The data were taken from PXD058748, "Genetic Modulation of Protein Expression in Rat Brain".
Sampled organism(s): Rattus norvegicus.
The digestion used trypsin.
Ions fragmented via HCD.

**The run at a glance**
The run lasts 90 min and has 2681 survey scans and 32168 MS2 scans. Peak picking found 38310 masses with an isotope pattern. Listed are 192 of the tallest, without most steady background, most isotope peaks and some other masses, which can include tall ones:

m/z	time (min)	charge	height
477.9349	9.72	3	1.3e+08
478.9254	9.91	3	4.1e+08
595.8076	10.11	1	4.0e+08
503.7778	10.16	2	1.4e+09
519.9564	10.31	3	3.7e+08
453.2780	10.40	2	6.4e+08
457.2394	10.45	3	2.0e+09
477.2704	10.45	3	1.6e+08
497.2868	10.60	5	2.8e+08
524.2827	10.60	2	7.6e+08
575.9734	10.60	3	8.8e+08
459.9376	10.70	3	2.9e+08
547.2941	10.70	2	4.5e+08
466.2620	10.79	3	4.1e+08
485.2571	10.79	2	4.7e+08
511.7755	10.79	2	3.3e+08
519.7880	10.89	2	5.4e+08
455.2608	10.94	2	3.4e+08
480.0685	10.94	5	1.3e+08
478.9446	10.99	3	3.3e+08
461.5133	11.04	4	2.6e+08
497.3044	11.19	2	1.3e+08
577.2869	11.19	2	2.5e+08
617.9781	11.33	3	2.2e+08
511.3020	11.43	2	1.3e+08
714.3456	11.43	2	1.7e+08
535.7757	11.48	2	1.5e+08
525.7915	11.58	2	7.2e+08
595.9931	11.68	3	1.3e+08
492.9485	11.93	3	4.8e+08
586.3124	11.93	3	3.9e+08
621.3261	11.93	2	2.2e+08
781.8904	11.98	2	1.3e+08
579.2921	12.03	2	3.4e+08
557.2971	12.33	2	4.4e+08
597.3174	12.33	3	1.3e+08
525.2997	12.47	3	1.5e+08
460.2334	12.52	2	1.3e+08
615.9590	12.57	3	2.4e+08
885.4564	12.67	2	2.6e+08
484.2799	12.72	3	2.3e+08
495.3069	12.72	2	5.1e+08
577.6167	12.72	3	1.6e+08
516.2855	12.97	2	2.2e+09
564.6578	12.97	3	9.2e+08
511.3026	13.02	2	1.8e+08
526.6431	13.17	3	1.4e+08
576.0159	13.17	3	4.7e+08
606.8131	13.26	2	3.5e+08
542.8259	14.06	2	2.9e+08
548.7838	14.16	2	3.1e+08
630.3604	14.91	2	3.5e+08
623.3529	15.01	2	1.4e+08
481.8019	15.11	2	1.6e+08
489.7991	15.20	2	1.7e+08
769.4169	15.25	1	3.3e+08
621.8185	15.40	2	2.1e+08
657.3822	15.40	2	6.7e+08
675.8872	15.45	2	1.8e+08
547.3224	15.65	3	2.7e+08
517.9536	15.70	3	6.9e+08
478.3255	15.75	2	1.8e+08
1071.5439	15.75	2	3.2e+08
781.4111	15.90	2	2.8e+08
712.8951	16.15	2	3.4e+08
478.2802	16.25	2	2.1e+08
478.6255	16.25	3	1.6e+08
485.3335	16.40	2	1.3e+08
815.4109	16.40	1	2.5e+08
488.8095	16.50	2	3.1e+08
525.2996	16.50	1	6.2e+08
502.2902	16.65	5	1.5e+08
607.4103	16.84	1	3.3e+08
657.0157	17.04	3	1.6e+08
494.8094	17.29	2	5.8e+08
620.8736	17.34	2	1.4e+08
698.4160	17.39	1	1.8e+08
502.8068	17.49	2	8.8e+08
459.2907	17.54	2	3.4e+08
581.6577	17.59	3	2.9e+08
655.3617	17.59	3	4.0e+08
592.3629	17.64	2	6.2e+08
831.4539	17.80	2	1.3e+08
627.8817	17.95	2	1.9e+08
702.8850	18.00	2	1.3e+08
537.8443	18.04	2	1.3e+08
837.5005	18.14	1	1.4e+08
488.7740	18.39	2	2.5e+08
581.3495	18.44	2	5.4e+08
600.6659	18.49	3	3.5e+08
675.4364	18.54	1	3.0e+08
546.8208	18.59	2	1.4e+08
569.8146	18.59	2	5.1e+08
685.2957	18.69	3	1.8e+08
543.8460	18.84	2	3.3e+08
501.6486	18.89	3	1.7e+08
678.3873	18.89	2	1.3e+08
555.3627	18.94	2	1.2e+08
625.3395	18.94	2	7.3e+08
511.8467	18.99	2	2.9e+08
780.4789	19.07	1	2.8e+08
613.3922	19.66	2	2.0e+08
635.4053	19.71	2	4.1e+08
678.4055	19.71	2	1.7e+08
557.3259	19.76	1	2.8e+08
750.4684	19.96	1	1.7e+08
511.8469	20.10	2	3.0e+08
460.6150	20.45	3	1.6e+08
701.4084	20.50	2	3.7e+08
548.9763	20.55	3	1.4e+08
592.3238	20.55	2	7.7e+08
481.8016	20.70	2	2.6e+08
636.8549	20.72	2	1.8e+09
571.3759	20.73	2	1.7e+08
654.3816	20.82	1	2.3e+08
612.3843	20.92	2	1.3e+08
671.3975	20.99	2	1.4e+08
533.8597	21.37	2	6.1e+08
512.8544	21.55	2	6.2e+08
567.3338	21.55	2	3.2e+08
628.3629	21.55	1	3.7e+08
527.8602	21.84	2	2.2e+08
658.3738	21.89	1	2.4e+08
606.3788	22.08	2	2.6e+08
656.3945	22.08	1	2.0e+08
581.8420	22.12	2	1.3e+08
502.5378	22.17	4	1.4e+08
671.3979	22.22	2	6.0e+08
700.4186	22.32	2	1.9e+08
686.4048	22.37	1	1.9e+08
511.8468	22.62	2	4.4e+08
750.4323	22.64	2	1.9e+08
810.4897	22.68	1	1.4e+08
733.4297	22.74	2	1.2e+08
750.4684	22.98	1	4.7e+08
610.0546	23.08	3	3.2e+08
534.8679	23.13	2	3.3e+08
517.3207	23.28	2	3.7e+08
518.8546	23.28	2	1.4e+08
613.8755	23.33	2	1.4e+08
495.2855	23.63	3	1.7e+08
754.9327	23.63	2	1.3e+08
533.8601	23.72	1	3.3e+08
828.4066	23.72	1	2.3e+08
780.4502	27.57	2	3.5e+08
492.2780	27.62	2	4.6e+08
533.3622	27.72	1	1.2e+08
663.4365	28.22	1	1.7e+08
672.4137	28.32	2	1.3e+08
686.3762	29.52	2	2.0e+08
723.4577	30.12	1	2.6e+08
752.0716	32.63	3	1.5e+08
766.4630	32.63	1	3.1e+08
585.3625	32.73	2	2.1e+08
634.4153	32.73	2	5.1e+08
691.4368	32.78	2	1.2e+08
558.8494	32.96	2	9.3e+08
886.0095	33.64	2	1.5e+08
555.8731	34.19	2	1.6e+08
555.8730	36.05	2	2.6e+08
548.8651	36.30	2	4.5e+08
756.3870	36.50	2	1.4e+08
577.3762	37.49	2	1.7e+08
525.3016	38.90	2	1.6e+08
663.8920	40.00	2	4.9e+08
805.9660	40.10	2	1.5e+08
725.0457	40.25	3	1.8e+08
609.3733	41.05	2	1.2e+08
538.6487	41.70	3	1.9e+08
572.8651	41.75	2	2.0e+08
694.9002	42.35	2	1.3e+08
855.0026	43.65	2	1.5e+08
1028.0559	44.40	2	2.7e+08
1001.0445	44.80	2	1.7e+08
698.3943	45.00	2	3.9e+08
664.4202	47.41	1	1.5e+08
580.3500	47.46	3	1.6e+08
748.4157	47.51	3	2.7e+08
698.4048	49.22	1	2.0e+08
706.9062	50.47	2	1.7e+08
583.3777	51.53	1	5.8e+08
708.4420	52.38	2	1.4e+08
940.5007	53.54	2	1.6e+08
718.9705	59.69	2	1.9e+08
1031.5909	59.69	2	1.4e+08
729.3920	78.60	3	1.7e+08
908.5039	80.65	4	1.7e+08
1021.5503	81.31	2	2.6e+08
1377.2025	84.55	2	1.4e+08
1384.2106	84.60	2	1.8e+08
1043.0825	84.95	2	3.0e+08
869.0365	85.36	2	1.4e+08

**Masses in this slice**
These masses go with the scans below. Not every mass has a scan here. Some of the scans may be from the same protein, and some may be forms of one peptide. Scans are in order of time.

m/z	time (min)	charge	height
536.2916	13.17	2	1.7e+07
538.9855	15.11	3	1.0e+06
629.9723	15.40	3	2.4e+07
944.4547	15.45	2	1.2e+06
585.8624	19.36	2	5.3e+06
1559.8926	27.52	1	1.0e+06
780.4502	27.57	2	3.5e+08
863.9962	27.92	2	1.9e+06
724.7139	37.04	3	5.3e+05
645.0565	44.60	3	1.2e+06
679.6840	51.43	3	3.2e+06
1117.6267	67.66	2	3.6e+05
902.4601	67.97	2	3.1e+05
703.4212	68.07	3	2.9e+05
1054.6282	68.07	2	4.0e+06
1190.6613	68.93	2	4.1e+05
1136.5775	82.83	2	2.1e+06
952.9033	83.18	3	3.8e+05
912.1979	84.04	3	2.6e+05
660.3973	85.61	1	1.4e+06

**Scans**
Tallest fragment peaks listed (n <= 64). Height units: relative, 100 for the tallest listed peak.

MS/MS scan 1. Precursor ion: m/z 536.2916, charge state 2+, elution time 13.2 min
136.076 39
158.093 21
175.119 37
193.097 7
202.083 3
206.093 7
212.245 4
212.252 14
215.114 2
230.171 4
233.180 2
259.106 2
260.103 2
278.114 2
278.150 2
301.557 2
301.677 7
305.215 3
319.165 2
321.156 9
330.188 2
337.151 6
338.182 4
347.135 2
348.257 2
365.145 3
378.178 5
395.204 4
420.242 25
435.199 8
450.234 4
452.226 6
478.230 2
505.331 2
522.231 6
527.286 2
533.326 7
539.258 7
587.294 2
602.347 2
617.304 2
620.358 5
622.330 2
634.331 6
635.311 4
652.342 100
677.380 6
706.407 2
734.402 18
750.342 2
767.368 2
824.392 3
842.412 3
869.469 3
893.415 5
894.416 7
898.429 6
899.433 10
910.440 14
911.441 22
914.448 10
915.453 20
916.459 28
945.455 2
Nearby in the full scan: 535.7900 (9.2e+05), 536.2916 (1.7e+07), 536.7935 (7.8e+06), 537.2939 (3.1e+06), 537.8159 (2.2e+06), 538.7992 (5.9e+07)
Matched peaks: y1 at 175.119, y2 at 338.182, y3 at 395.204, y4 at 452.226, y5 at 539.258, y6 at 652.342, b1 at 420.242, b2 at 533.326, b3 at 620.358, b4 at 677.380, b5 at 734.402, y1-NH3 at 158.093, y2-NH3 at 321.156, y3-NH3 at 378.178, y4-NH3 at 435.199, y5-NH3 at 522.231, y6-H2O at 634.331, y6-NH3 at 635.311, b3-H2O at 602.347, a2 at 505.331, a5 at 706.407, prec-H2O 2+ at 527.286, SGG internal at 202.083, GGY internal at 278.114, SGGY internal at 365.145, imm Y at 136.076, intact tag at 305.215
Best hit: [+304.2071]-DLSGGYR (99%)
Source protein: Sortilin-related VPS10 domain containing receptor 2 (Sorcs2, D3ZW09)

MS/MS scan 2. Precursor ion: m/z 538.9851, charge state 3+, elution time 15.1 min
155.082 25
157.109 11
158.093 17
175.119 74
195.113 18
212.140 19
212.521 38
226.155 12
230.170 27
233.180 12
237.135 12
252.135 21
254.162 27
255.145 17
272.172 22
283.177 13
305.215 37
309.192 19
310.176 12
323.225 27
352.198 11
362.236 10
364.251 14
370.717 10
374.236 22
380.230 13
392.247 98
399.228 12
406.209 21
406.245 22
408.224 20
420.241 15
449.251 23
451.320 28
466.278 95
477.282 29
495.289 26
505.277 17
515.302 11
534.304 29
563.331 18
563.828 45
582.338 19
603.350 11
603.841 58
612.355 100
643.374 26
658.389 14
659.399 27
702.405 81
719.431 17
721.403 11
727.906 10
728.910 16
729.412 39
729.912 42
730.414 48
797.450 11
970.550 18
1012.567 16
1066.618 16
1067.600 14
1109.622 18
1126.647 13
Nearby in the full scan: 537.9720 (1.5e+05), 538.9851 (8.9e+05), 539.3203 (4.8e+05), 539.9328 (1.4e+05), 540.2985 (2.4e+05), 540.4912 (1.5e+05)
Matched peaks: y1 at 175.119, y2 at 272.172, y4 at 466.278, y6 at 719.431, y10 2+ at 515.302, y11 at 1126.647, y11 2+ at 563.828, y12 2+ at 612.355, b1 at 392.247, b4 at 643.374, b6 at 797.450, y1-H2O at 157.109, y1-NH3 at 158.093, y2-H2O at 254.162, y2-NH3 at 255.145, y3-NH3 at 352.198, y4-NH3 at 449.251, y6-NH3 at 702.405, y10-NH3 at 1012.567, y11-NH3 at 1109.622, y12-NH3 2+ at 603.841, a1 at 364.251, PG internal at 155.082, PP internal at 195.113, PPG internal at 252.135, PPGPG internal at 406.209, PGPGV internal at 408.224, PPGPGV internal at 505.277, intact tag at 305.215
Best hit: [+304.2071]-SPPGPGVPRPPPR (99%)
Source protein: Transmembrane protein 163 (Tmem163, A9CMA6)

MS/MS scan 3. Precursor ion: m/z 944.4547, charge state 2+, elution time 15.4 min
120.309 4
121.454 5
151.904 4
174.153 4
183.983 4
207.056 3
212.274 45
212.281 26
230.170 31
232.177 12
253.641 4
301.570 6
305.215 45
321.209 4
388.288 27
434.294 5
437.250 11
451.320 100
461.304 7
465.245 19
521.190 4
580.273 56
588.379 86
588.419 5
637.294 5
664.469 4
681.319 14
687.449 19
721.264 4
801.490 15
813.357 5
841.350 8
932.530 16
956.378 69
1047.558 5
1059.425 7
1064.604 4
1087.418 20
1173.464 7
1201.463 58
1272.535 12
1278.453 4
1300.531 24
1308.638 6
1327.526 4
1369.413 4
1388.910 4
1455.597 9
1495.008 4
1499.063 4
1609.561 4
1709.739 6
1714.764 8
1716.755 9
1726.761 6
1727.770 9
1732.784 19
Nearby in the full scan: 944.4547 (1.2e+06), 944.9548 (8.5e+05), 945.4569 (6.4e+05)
Matched peaks: y1 at 451.320, y2 at 588.379, y3 at 687.449, y4 at 801.490, y5 at 932.530, y6 at 1047.558, y8 at 1308.638, b1 at 465.245, b2 at 580.273, b3 at 681.319, b4 at 841.350, b5 at 956.378, b6 at 1087.418, b7 at 1201.463, b8 at 1300.531, y1-NH3 at 434.294, a1 at 437.250, a4 at 813.357, a6 at 1059.425, a7 at 1173.464, a8 at 1272.535, intact tag at 305.215
Best hit: [+304.2071]-C[+57.0215]DTC[+57.0215]DMNVHK[+304.2071] (99%)
Source protein: Protein kinase C alpha type (Prkca, P05696)

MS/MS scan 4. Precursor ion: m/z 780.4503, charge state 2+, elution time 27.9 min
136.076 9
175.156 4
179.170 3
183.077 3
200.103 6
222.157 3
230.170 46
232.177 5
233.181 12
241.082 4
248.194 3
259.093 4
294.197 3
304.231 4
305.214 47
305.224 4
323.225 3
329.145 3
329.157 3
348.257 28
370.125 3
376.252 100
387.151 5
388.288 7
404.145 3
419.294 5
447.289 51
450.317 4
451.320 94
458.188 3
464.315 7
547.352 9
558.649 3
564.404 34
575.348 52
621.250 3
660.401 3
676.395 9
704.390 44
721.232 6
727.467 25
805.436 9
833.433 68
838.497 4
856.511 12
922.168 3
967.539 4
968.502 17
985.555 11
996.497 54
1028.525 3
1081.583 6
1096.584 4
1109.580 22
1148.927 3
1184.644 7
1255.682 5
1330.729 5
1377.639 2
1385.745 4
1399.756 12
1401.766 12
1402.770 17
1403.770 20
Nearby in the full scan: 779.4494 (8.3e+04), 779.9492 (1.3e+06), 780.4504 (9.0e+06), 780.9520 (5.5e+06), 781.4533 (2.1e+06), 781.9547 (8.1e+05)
Matched peaks: y1 at 451.320, y2 at 564.404, y3 at 727.467, y4 at 856.511, y5 at 985.555, y7 at 1184.644, b1 at 376.252, b2 at 447.289, b3 at 575.348, b4 at 704.390, b5 at 833.433, b6 at 996.497, b7 at 1109.580, y4-H2O at 838.497, y5-H2O at 967.539, y6-NH3 at 1096.584, a1 at 348.257, a2 at 419.294, a3 at 547.352, a4 at 676.395, a5 at 805.436, a6 at 968.502, a7 at 1081.583, AQ internal at 200.103, EE-H2O internal at 241.082, EE internal at 259.093, AQE internal at 329.145, QEE internal at 387.151, AQEE internal at 458.188, imm Y at 136.076, intact tag at 305.214
Best hit: [+304.2071]-AAQEEYIK[+304.2071] (99%)
Source protein: Fructose-bisphosphate aldolase A (Aldoa, P05065)

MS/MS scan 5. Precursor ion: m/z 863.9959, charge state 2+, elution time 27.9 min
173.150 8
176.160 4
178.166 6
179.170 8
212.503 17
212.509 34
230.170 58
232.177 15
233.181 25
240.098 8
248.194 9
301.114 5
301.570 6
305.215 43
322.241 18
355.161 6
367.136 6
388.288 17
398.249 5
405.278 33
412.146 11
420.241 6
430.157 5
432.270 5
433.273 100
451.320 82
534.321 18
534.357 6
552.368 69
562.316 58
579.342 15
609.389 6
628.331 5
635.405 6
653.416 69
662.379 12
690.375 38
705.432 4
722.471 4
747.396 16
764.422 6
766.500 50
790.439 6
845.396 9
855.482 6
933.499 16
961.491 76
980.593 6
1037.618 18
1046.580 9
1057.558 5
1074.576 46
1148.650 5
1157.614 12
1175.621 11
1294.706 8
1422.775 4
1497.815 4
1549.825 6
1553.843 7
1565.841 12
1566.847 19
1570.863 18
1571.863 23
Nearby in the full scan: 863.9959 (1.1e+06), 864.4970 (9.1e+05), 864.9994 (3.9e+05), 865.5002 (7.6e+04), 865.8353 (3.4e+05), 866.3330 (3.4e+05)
Matched peaks: y1 at 451.320, y2 at 552.368, y3 at 653.416, y4 at 766.500, y6 at 980.593, y7 at 1037.618, b1 at 433.273, b2 at 562.316, b3 at 690.375, b4 at 747.396, b6 at 961.491, b7 at 1074.576, b8 at 1175.621, y2-H2O at 534.357, y3-H2O at 635.405, y8-NH3 at 1148.650, b5-NH3 at 845.396, b7-NH3 at 1057.558, b8-H2O at 1157.614, a1 at 405.278, a2 at 534.321, a3 at 662.379, a6 at 933.499, a7 at 1046.580, prec-NH3 2+ at 855.482, QGD internal at 301.114, EQGD internal at 430.157, intact tag at 305.215
Best hit: [+304.2071]-QEQGDVLTTK[+304.2071] (99%)
Source protein: Sortilin-related VPS10 domain containing receptor 2 (Sorcs2, D3ZW09)

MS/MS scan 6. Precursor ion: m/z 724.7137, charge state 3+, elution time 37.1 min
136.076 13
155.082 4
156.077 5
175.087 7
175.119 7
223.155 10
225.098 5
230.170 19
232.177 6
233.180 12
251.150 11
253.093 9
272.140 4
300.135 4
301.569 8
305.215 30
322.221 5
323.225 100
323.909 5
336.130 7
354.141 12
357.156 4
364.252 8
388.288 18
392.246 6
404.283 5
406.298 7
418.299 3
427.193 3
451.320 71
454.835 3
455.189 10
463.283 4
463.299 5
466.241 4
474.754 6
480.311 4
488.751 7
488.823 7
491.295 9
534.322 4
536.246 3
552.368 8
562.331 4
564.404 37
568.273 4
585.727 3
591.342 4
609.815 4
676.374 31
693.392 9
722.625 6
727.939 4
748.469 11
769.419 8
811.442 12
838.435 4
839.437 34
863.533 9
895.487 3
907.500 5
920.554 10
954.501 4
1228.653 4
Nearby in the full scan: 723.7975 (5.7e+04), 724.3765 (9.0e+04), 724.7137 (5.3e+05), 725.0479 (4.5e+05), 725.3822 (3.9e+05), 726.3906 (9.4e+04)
Matched peaks: y1 at 451.320, y2 at 552.368, y4 at 769.419, y6 at 954.501, b1 at 491.295, b2 at 562.331, b3 at 676.374, b4 at 839.437, b5 2+ at 488.751, b7 2+ at 609.815, a1 at 463.299, a4 at 811.442, imm Y at 136.076, intact tag at 305.215
Best hit: [+304.2071]-WANYHLENAGC[+57.0215]TK[+304.2071] (99%)
Source protein: Lymphocyte cytosolic protein 1 (Lcp1, A0A8I6G984)

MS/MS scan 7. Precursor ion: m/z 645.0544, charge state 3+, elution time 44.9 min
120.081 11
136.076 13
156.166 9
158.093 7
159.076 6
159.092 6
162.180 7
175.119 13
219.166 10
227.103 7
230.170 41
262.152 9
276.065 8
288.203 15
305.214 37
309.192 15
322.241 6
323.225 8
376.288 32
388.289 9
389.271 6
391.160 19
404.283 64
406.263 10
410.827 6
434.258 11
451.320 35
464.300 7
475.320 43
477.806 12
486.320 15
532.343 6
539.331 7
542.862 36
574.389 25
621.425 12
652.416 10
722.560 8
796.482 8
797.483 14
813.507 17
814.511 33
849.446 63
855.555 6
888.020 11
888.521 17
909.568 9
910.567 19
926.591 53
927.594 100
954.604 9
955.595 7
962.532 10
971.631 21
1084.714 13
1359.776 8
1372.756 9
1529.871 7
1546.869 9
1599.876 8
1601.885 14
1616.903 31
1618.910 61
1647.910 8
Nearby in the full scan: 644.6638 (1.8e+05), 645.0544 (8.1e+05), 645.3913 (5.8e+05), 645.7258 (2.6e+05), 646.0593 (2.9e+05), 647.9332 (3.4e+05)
Matched peaks: y1 at 451.320, y3 at 621.425, y4 2+ at 389.271, y6 at 971.631, y6 2+ at 486.320, y7 at 1084.714, y7 2+ at 542.862, y9 at 1359.776, y11 at 1529.871, b1 at 404.283, b2 at 475.320, b3 at 574.389, b5 at 849.446, b6 at 962.532, y6-NH3 at 954.604, y6-NH3 2+ at 477.806, a1 at 376.288, IPPR internal at 464.300, intact tag at 305.214
Best hit: [+304.2071]-VAVC[+57.0215]DIPPRGLK[+304.2071] (99%)
Source protein: Tubulin beta-3 chain (Tubb3, Q4QRB4)

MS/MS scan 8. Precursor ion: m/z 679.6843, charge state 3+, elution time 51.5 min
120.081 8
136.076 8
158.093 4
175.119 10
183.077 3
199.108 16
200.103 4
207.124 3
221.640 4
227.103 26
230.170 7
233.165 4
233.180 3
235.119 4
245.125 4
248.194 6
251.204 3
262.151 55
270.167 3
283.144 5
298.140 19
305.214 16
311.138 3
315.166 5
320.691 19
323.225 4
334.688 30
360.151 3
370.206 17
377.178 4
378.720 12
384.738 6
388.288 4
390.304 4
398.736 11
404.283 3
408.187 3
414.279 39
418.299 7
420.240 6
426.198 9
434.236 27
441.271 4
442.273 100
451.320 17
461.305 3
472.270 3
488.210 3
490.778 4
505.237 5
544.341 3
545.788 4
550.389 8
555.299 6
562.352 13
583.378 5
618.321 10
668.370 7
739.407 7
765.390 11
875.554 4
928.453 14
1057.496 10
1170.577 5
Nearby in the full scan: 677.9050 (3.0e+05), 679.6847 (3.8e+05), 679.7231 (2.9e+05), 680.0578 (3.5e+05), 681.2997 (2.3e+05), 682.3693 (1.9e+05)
Matched peaks: y1 at 175.119, y2 at 262.151, y3 at 377.178, y4 at 505.237, y5 at 618.321, y6 at 765.390, y7 at 928.453, y8 at 1057.496, y9 at 1170.577, b1 at 442.273, b1 2+ at 221.640, b2 2+ at 270.167, b3 at 668.370, b3 2+ at 334.688, b4 at 739.407, b4 2+ at 370.206, b5 2+ at 434.236, b6 2+ at 490.778, b7 2+ at 555.299, y1-NH3 at 158.093, y2-NH3 at 245.125, y3-NH3 at 360.151, y4-NH3 at 488.210, a1 at 414.279, PE-CO internal at 199.108, AQ internal at 200.103, PE internal at 227.103, YF-CO internal at 283.144, PEA internal at 298.140, YF internal at 311.138, PEAQ internal at 426.198, imm F at 120.081, imm Y at 136.076, intact tag at 305.214
Best hit: [+304.2071]-HPEAQLEYFIQDSR (99%)
Source protein: Acyl-CoA synthetase family member 3 (Acsf3, D3ZUX7)

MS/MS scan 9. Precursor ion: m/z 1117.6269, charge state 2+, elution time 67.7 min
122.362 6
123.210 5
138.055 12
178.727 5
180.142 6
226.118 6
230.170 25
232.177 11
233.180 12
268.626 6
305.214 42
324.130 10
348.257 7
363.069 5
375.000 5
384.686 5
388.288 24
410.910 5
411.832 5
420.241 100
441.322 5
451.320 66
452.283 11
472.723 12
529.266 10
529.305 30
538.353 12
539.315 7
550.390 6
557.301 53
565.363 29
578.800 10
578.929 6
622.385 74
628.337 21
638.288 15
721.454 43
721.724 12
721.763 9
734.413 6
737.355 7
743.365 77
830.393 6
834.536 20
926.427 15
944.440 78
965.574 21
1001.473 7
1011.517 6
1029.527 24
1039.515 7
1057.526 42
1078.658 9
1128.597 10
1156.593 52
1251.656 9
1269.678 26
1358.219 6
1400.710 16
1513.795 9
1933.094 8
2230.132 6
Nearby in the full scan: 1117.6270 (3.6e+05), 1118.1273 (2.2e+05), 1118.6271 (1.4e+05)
Matched peaks: y1 at 451.320, y2 at 565.363, y3 at 622.385, y4 at 721.454, y5 at 834.536, y6 at 965.574, y7 at 1078.658, b1 at 420.241, b2 at 557.301, b3 at 628.337, b4 at 743.365, b5 at 830.393, b6 at 944.440, b7 at 1057.526, b7 2+ at 529.266, b8 at 1156.593, b8 2+ at 578.800, b9 at 1269.678, b10 at 1400.710, b11 at 1513.795, b6-H2O at 926.427, b7-H2O at 1039.515, b9-H2O at 1251.656, a2 at 529.305, a7 at 1029.527, a8 at 1128.597, HAD internal at 324.130, intact tag at 305.214
Best hit: [+304.2071]-DHADSNIVIMLVGNK[+304.2071] (99%)
Source protein: Ras-related protein Rab-11A (Rab11a, P62494) (or a close relative)

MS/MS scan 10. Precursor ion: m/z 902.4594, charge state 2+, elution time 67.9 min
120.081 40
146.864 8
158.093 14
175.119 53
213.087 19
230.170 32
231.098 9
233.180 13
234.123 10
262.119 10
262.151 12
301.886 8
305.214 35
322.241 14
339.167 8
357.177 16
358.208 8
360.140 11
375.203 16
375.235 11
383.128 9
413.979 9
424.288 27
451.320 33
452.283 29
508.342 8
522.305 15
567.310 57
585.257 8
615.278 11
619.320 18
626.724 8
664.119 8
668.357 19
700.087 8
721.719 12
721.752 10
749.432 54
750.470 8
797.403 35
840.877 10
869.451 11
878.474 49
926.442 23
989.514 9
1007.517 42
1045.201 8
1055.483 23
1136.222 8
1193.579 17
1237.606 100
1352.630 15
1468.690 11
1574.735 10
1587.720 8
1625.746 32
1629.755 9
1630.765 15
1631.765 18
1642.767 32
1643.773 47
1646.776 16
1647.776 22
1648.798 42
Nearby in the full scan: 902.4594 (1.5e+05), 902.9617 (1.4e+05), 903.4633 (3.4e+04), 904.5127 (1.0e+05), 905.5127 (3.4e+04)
Matched peaks: y1 at 175.119, y2 at 262.151, y3 at 375.235, y4 at 522.305, y6 at 749.432, y7 at 878.474, y8 at 1007.517, y10 at 1237.606, y11 at 1352.630, b1 at 452.283, b2 at 567.310, b3 at 668.357, b4 at 797.403, b5 at 926.442, b6 at 1055.483, y1-NH3 at 158.093, y3-NH3 at 358.208, y5-NH3 at 619.320, y8-H2O at 989.514, a1 at 424.288, TE-H2O internal at 213.087, TE internal at 231.098, NF-CO internal at 234.123, NF internal at 262.119, ELN-H2O internal at 339.167, ELN internal at 357.177, TEE internal at 360.140, LNF internal at 375.203, imm F at 120.081, intact tag at 305.214
Best hit: [+304.2071]-FDTEEELNFLSR (99%)
Source protein: C-type lectin domain family 2 member D11 (Clec2d11, Q0H8B9)

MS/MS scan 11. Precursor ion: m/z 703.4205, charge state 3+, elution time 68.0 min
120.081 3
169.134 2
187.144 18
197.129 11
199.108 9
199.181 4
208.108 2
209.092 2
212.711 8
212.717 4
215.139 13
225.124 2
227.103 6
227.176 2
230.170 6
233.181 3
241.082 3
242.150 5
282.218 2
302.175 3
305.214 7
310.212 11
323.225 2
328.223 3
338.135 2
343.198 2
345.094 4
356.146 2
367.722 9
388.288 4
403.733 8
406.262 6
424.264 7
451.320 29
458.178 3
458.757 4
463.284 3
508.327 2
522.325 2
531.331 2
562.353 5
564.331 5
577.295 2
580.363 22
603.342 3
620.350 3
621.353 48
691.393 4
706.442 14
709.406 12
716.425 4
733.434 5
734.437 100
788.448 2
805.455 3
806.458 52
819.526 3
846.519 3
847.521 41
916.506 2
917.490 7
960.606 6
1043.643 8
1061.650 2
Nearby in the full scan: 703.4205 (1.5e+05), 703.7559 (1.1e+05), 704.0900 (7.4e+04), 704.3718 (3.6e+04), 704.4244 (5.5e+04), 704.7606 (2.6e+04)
Matched peaks: y1 at 451.320, y2 at 580.363, y3 at 709.406, y4 at 806.458, y4 2+ at 403.733, b1 at 406.262, b2 at 463.284, b3 at 564.331, b4 at 621.353, b5 at 734.437, b6 at 847.521, b7 at 960.606, b8 at 1061.650, y2-H2O at 562.353, y3-H2O at 691.393, y4-H2O at 788.448, y5-H2O at 916.506, y5-NH3 at 917.490, y5-H2O 2+ at 458.757, b4-H2O at 603.342, b5-H2O at 716.425, b8-H2O at 1043.643, a5 at 706.442, a6 at 819.526, LT-CO internal at 187.144, LT-H2O internal at 197.129, PE-CO internal at 199.108, LL-CO internal at 199.181, PE-H2O internal at 209.092, LT internal at 215.139, PE internal at 227.103, LL internal at 227.176, LQ internal at 242.150, LLT-H2O internal at 310.212, LLT internal at 328.223, PEE-H2O internal at 338.135, TLQ internal at 343.198, PEE internal at 356.146, intact tag at 305.214
Best hit: [+304.2071]-TGTGLLLTLQPEEK[+304.2071] (99%)
Source protein: Glucosylceramidase (Gba1, B2RYC9)

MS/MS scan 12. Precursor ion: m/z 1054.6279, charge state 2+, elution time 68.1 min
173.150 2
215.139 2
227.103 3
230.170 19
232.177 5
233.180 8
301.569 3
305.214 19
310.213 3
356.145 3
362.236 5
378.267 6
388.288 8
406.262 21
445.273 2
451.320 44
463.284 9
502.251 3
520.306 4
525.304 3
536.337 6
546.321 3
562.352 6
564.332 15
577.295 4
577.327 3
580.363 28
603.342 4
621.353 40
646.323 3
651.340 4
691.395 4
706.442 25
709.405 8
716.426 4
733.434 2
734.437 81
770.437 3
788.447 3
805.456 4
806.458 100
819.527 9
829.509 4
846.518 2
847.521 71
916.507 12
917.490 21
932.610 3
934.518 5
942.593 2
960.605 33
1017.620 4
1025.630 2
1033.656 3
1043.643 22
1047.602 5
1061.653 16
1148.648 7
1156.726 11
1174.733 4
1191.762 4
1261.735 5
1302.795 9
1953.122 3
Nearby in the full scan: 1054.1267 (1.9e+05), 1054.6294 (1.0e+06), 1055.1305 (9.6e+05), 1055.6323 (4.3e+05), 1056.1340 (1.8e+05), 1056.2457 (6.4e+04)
Same neutral mass as scan 11, in a different charge state and at about the same time. Recurring here: that scan's b5, b6, b7, b8, y1, y2, y3 and y4.
Matched peaks: y1 at 451.320, y2 at 580.363, y3 at 709.405, y4 at 806.458, y5 at 934.518, y6 at 1047.602, y7 at 1148.648, y8 at 1261.735, b1 at 406.262, b2 at 463.284, b3 at 564.332, b4 at 621.353, b5 at 734.437, b6 at 847.521, b7 at 960.605, b8 at 1061.653, b9 at 1174.733, b10 at 1302.795, y2-H2O at 562.352, y3-H2O at 691.395, y4-H2O at 788.447, y5-H2O at 916.507, y5-NH3 at 917.490, b2-H2O at 445.273, b3-H2O at 546.321, b4-H2O at 603.342, b5-H2O at 716.426, b6-H2O at 829.509, b7-H2O at 942.593, b8-H2O at 1043.643, b9-H2O at 1156.726, a1 at 378.267, a3 at 536.337, a5 at 706.442, a6 at 819.527, a7 at 932.610, a8 at 1033.656, LT internal at 215.139, PE internal at 227.103, PEE internal at 356.145, intact tag at 305.214
Best hit: [+304.2071]-TGTGLLLTLQPEEK[+304.2071] (99%)
Source protein: Glucosylceramidase (Gba1, B2RYC9)

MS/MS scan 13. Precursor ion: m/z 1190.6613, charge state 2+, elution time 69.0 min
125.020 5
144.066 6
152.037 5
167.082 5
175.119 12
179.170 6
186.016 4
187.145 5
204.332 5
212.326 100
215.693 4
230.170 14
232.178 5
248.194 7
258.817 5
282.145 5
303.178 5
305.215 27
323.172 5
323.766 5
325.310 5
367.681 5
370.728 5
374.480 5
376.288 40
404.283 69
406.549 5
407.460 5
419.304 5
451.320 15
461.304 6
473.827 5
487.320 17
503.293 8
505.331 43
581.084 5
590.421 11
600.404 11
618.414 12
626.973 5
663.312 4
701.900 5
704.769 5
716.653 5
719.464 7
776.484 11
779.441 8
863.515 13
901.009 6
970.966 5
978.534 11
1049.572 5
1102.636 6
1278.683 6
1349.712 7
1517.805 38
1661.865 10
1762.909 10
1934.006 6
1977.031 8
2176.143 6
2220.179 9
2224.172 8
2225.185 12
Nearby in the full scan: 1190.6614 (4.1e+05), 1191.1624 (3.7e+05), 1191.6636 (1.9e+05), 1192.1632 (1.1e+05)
Matched peaks: y1 at 175.119, y2 at 303.178, y4 at 503.293, y6 at 779.441, y8 at 978.534, y9 at 1049.572, y11 at 1278.683, y12 at 1349.712, y14 at 1517.805, y16 at 1661.865, y17 at 1762.909, y19 at 1977.031, b1 at 404.283, b2 at 505.331, b3 at 618.414, b4 at 719.464, b5 at 776.484, b6 at 863.515, b9 at 1102.636, b2-H2O at 487.320, b3-H2O at 600.404, a1 at 376.288, a3 at 590.421, intact tag at 305.215
Best hit: [+304.2071]-VTITGSPAATQAAQYLISQR (99%)
Source protein: NOVA alternative splicing regulator 2 (Nova2, F1M4H5)

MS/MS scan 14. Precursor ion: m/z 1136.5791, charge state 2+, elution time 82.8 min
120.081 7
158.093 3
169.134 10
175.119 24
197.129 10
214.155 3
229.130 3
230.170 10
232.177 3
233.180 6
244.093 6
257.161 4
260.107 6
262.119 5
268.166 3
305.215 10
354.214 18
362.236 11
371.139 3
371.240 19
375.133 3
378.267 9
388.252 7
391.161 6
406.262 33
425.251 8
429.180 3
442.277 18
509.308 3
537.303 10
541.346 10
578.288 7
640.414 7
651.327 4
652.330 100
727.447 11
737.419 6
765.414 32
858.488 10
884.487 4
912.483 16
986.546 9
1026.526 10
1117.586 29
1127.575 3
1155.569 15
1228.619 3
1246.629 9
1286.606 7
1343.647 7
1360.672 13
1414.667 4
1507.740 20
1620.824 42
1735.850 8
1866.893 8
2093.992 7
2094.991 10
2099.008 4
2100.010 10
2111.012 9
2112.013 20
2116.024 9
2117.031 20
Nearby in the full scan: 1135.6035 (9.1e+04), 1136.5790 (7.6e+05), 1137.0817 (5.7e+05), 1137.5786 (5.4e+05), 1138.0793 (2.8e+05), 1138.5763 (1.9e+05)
Matched peaks: y1 at 175.119, y3 at 371.240, y4 at 442.277, y5 at 541.346, y6 at 640.414, y7 at 727.447, y8 at 858.488, y9 at 986.546, y10 at 1117.586, y11 at 1246.629, y12 at 1360.672, y13 at 1507.740, y14 at 1620.824, y15 at 1735.850, y16 at 1866.893, b1 at 406.262, b2 at 537.303, b3 at 652.330, b4 at 765.414, b5 at 912.483, b6 at 1026.526, b7 at 1155.569, b8 at 1286.606, b9 at 1414.667, y1-NH3 at 158.093, y2-NH3 at 257.161, y3-NH3 at 354.214, y4-NH3 at 425.251, y11-H2O at 1228.619, y12-NH3 at 1343.647, a1 at 378.267, a2 at 509.308, a4 at 737.419, a5 at 884.487, prec-H2O 2+ at 1127.575, PV-CO internal at 169.134, PV internal at 197.129, NE internal at 244.093, MQ internal at 260.107, FN internal at 262.119, VAP internal at 268.166, NEM internal at 375.133, FNE internal at 391.161, imm F at 120.081, intact tag at 305.215
Best hit: [+304.2071]-TMDIFNEMQMSVVAPVR (99%)
Source protein: Reticulon-4 (Rtn4, Q9JK11)

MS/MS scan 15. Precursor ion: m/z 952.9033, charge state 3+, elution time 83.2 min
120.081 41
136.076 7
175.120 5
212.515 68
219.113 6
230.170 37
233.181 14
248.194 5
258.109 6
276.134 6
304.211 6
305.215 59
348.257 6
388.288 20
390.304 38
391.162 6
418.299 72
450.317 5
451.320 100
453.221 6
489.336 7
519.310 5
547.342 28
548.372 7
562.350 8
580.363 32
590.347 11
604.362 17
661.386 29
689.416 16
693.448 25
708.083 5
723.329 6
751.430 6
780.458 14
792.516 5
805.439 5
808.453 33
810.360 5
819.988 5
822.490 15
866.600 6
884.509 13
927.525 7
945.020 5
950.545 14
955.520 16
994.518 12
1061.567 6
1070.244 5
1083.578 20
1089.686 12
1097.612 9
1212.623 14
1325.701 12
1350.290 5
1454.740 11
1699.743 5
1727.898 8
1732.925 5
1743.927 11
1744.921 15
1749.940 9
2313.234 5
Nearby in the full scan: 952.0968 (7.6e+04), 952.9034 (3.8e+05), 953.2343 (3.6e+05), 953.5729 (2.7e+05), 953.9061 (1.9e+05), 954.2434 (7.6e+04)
Matched peaks: y1 at 451.320, y2 at 580.363, y3 at 693.448, y4 at 792.516, y7 at 1089.686, b1 at 418.299, b2 at 489.336, b3 at 604.362, b4 at 751.430, b6 at 994.518, b9 2+ at 819.988, b10 2+ at 884.509, y2-H2O at 562.350, a1 at 390.304, DFQ internal at 391.162, imm F at 120.081, intact tag at 305.215
Best hit: [+304.2071]-IADFQDVLK[+304.2071]EPSIVLEK[+304.2071] (99%)
Source protein: TBC1 domain family, member 13 (Tbc1d13, A0ABK0LAM5)

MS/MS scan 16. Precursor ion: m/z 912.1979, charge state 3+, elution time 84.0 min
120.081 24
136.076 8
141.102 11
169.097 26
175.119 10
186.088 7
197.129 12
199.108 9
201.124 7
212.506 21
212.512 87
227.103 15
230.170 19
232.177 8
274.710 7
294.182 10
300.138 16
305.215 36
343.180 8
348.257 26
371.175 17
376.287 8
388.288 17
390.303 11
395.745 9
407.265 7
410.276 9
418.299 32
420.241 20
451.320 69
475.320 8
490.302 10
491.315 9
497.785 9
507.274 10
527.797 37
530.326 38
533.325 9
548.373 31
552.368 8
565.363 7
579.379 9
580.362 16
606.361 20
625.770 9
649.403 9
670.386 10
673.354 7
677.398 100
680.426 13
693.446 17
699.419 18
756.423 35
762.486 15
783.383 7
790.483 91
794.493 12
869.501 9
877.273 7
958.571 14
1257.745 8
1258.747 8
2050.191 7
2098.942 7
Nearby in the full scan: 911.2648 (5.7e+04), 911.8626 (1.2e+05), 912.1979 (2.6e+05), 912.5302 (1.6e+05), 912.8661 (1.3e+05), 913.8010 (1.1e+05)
Matched peaks: y1 at 451.320, y2 at 580.362, y3 at 693.446, y4 at 794.493, b1 at 418.299, b2 at 475.320, b3 at 606.361, b4 at 677.398, b5 at 790.483, b7 at 958.571, a1 at 390.303, a4 at 649.403, a5 at 762.486, PPV internal at 294.182, IPPV internal at 407.265, intact tag at 305.215
Best hit: [+304.2071]-IGMAIPAM[+15.9949]AIPPVIMNTLEK[+304.2071] (45%) / [+304.2071]-IGMAIPAMAIPPVIM[+15.9949]NTLEK[+304.2071] (45%)
The site of the modification is ambiguous.
Source protein: Sideroflexin-3 (Sfxn3, Q9JHY2)

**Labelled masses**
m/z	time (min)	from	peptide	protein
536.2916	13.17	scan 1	[+304.2071]-DLSGGYR	Sorcs2
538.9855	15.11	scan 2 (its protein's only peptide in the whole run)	[+304.2071]-SPPGPGVPRPPPR	Tmem163 (rests on one peptide)
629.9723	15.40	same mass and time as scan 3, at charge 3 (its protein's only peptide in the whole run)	[+304.2071]-C[+57.0215]DTC[+57.0215]DMNVHK[+304.2071]	Prkca (rests on one peptide)
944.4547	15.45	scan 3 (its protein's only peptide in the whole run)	[+304.2071]-C[+57.0215]DTC[+57.0215]DMNVHK[+304.2071]	Prkca (rests on one peptide)
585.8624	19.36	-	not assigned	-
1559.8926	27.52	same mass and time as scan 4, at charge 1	[+304.2071]-AAQEEYIK[+304.2071]	Aldoa
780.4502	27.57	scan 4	[+304.2071]-AAQEEYIK[+304.2071]	Aldoa
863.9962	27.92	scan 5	[+304.2071]-QEQGDVLTTK[+304.2071]	Sorcs2
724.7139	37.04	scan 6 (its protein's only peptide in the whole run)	[+304.2071]-WANYHLENAGC[+57.0215]TK[+304.2071]	Lcp1 (rests on one peptide)
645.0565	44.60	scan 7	[+304.2071]-VAVC[+57.0215]DIPPRGLK[+304.2071]	Tubb3
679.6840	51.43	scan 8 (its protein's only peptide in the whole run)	[+304.2071]-HPEAQLEYFIQDSR	Acsf3 (rests on one peptide)
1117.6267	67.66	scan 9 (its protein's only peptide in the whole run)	[+304.2071]-DHADSNIVIMLVGNK[+304.2071]	Rab11a (or a close relative) (rests on one peptide)
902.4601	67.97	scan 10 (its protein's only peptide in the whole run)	[+304.2071]-FDTEEELNFLSR	Clec2d11 (rests on one peptide)
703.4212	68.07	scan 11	[+304.2071]-TGTGLLLTLQPEEK[+304.2071]	Gba1
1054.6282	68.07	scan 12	[+304.2071]-TGTGLLLTLQPEEK[+304.2071]	Gba1
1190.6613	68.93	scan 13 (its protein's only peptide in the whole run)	[+304.2071]-VTITGSPAATQAAQYLISQR	Nova2 (rests on one peptide)
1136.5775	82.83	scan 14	[+304.2071]-TMDIFNEMQMSVVAPVR	Rtn4
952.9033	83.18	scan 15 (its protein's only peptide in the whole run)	[+304.2071]-IADFQDVLK[+304.2071]EPSIVLEK[+304.2071]	Tbc1d13 (rests on one peptide)
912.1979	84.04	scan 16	[+304.2071]-IGMAIPAM[+15.9949]AIPPVIMNTLEK[+304.2071] (site uncertain)	Sfxn3
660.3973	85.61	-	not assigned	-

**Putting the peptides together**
- Scans 1 and 5: 2 peptides of Sortilin-related VPS10 domain containing receptor 2 (Sorcs2, D3ZW09). These scans cover residues 314-320 and 811-820 of its 1164 residues.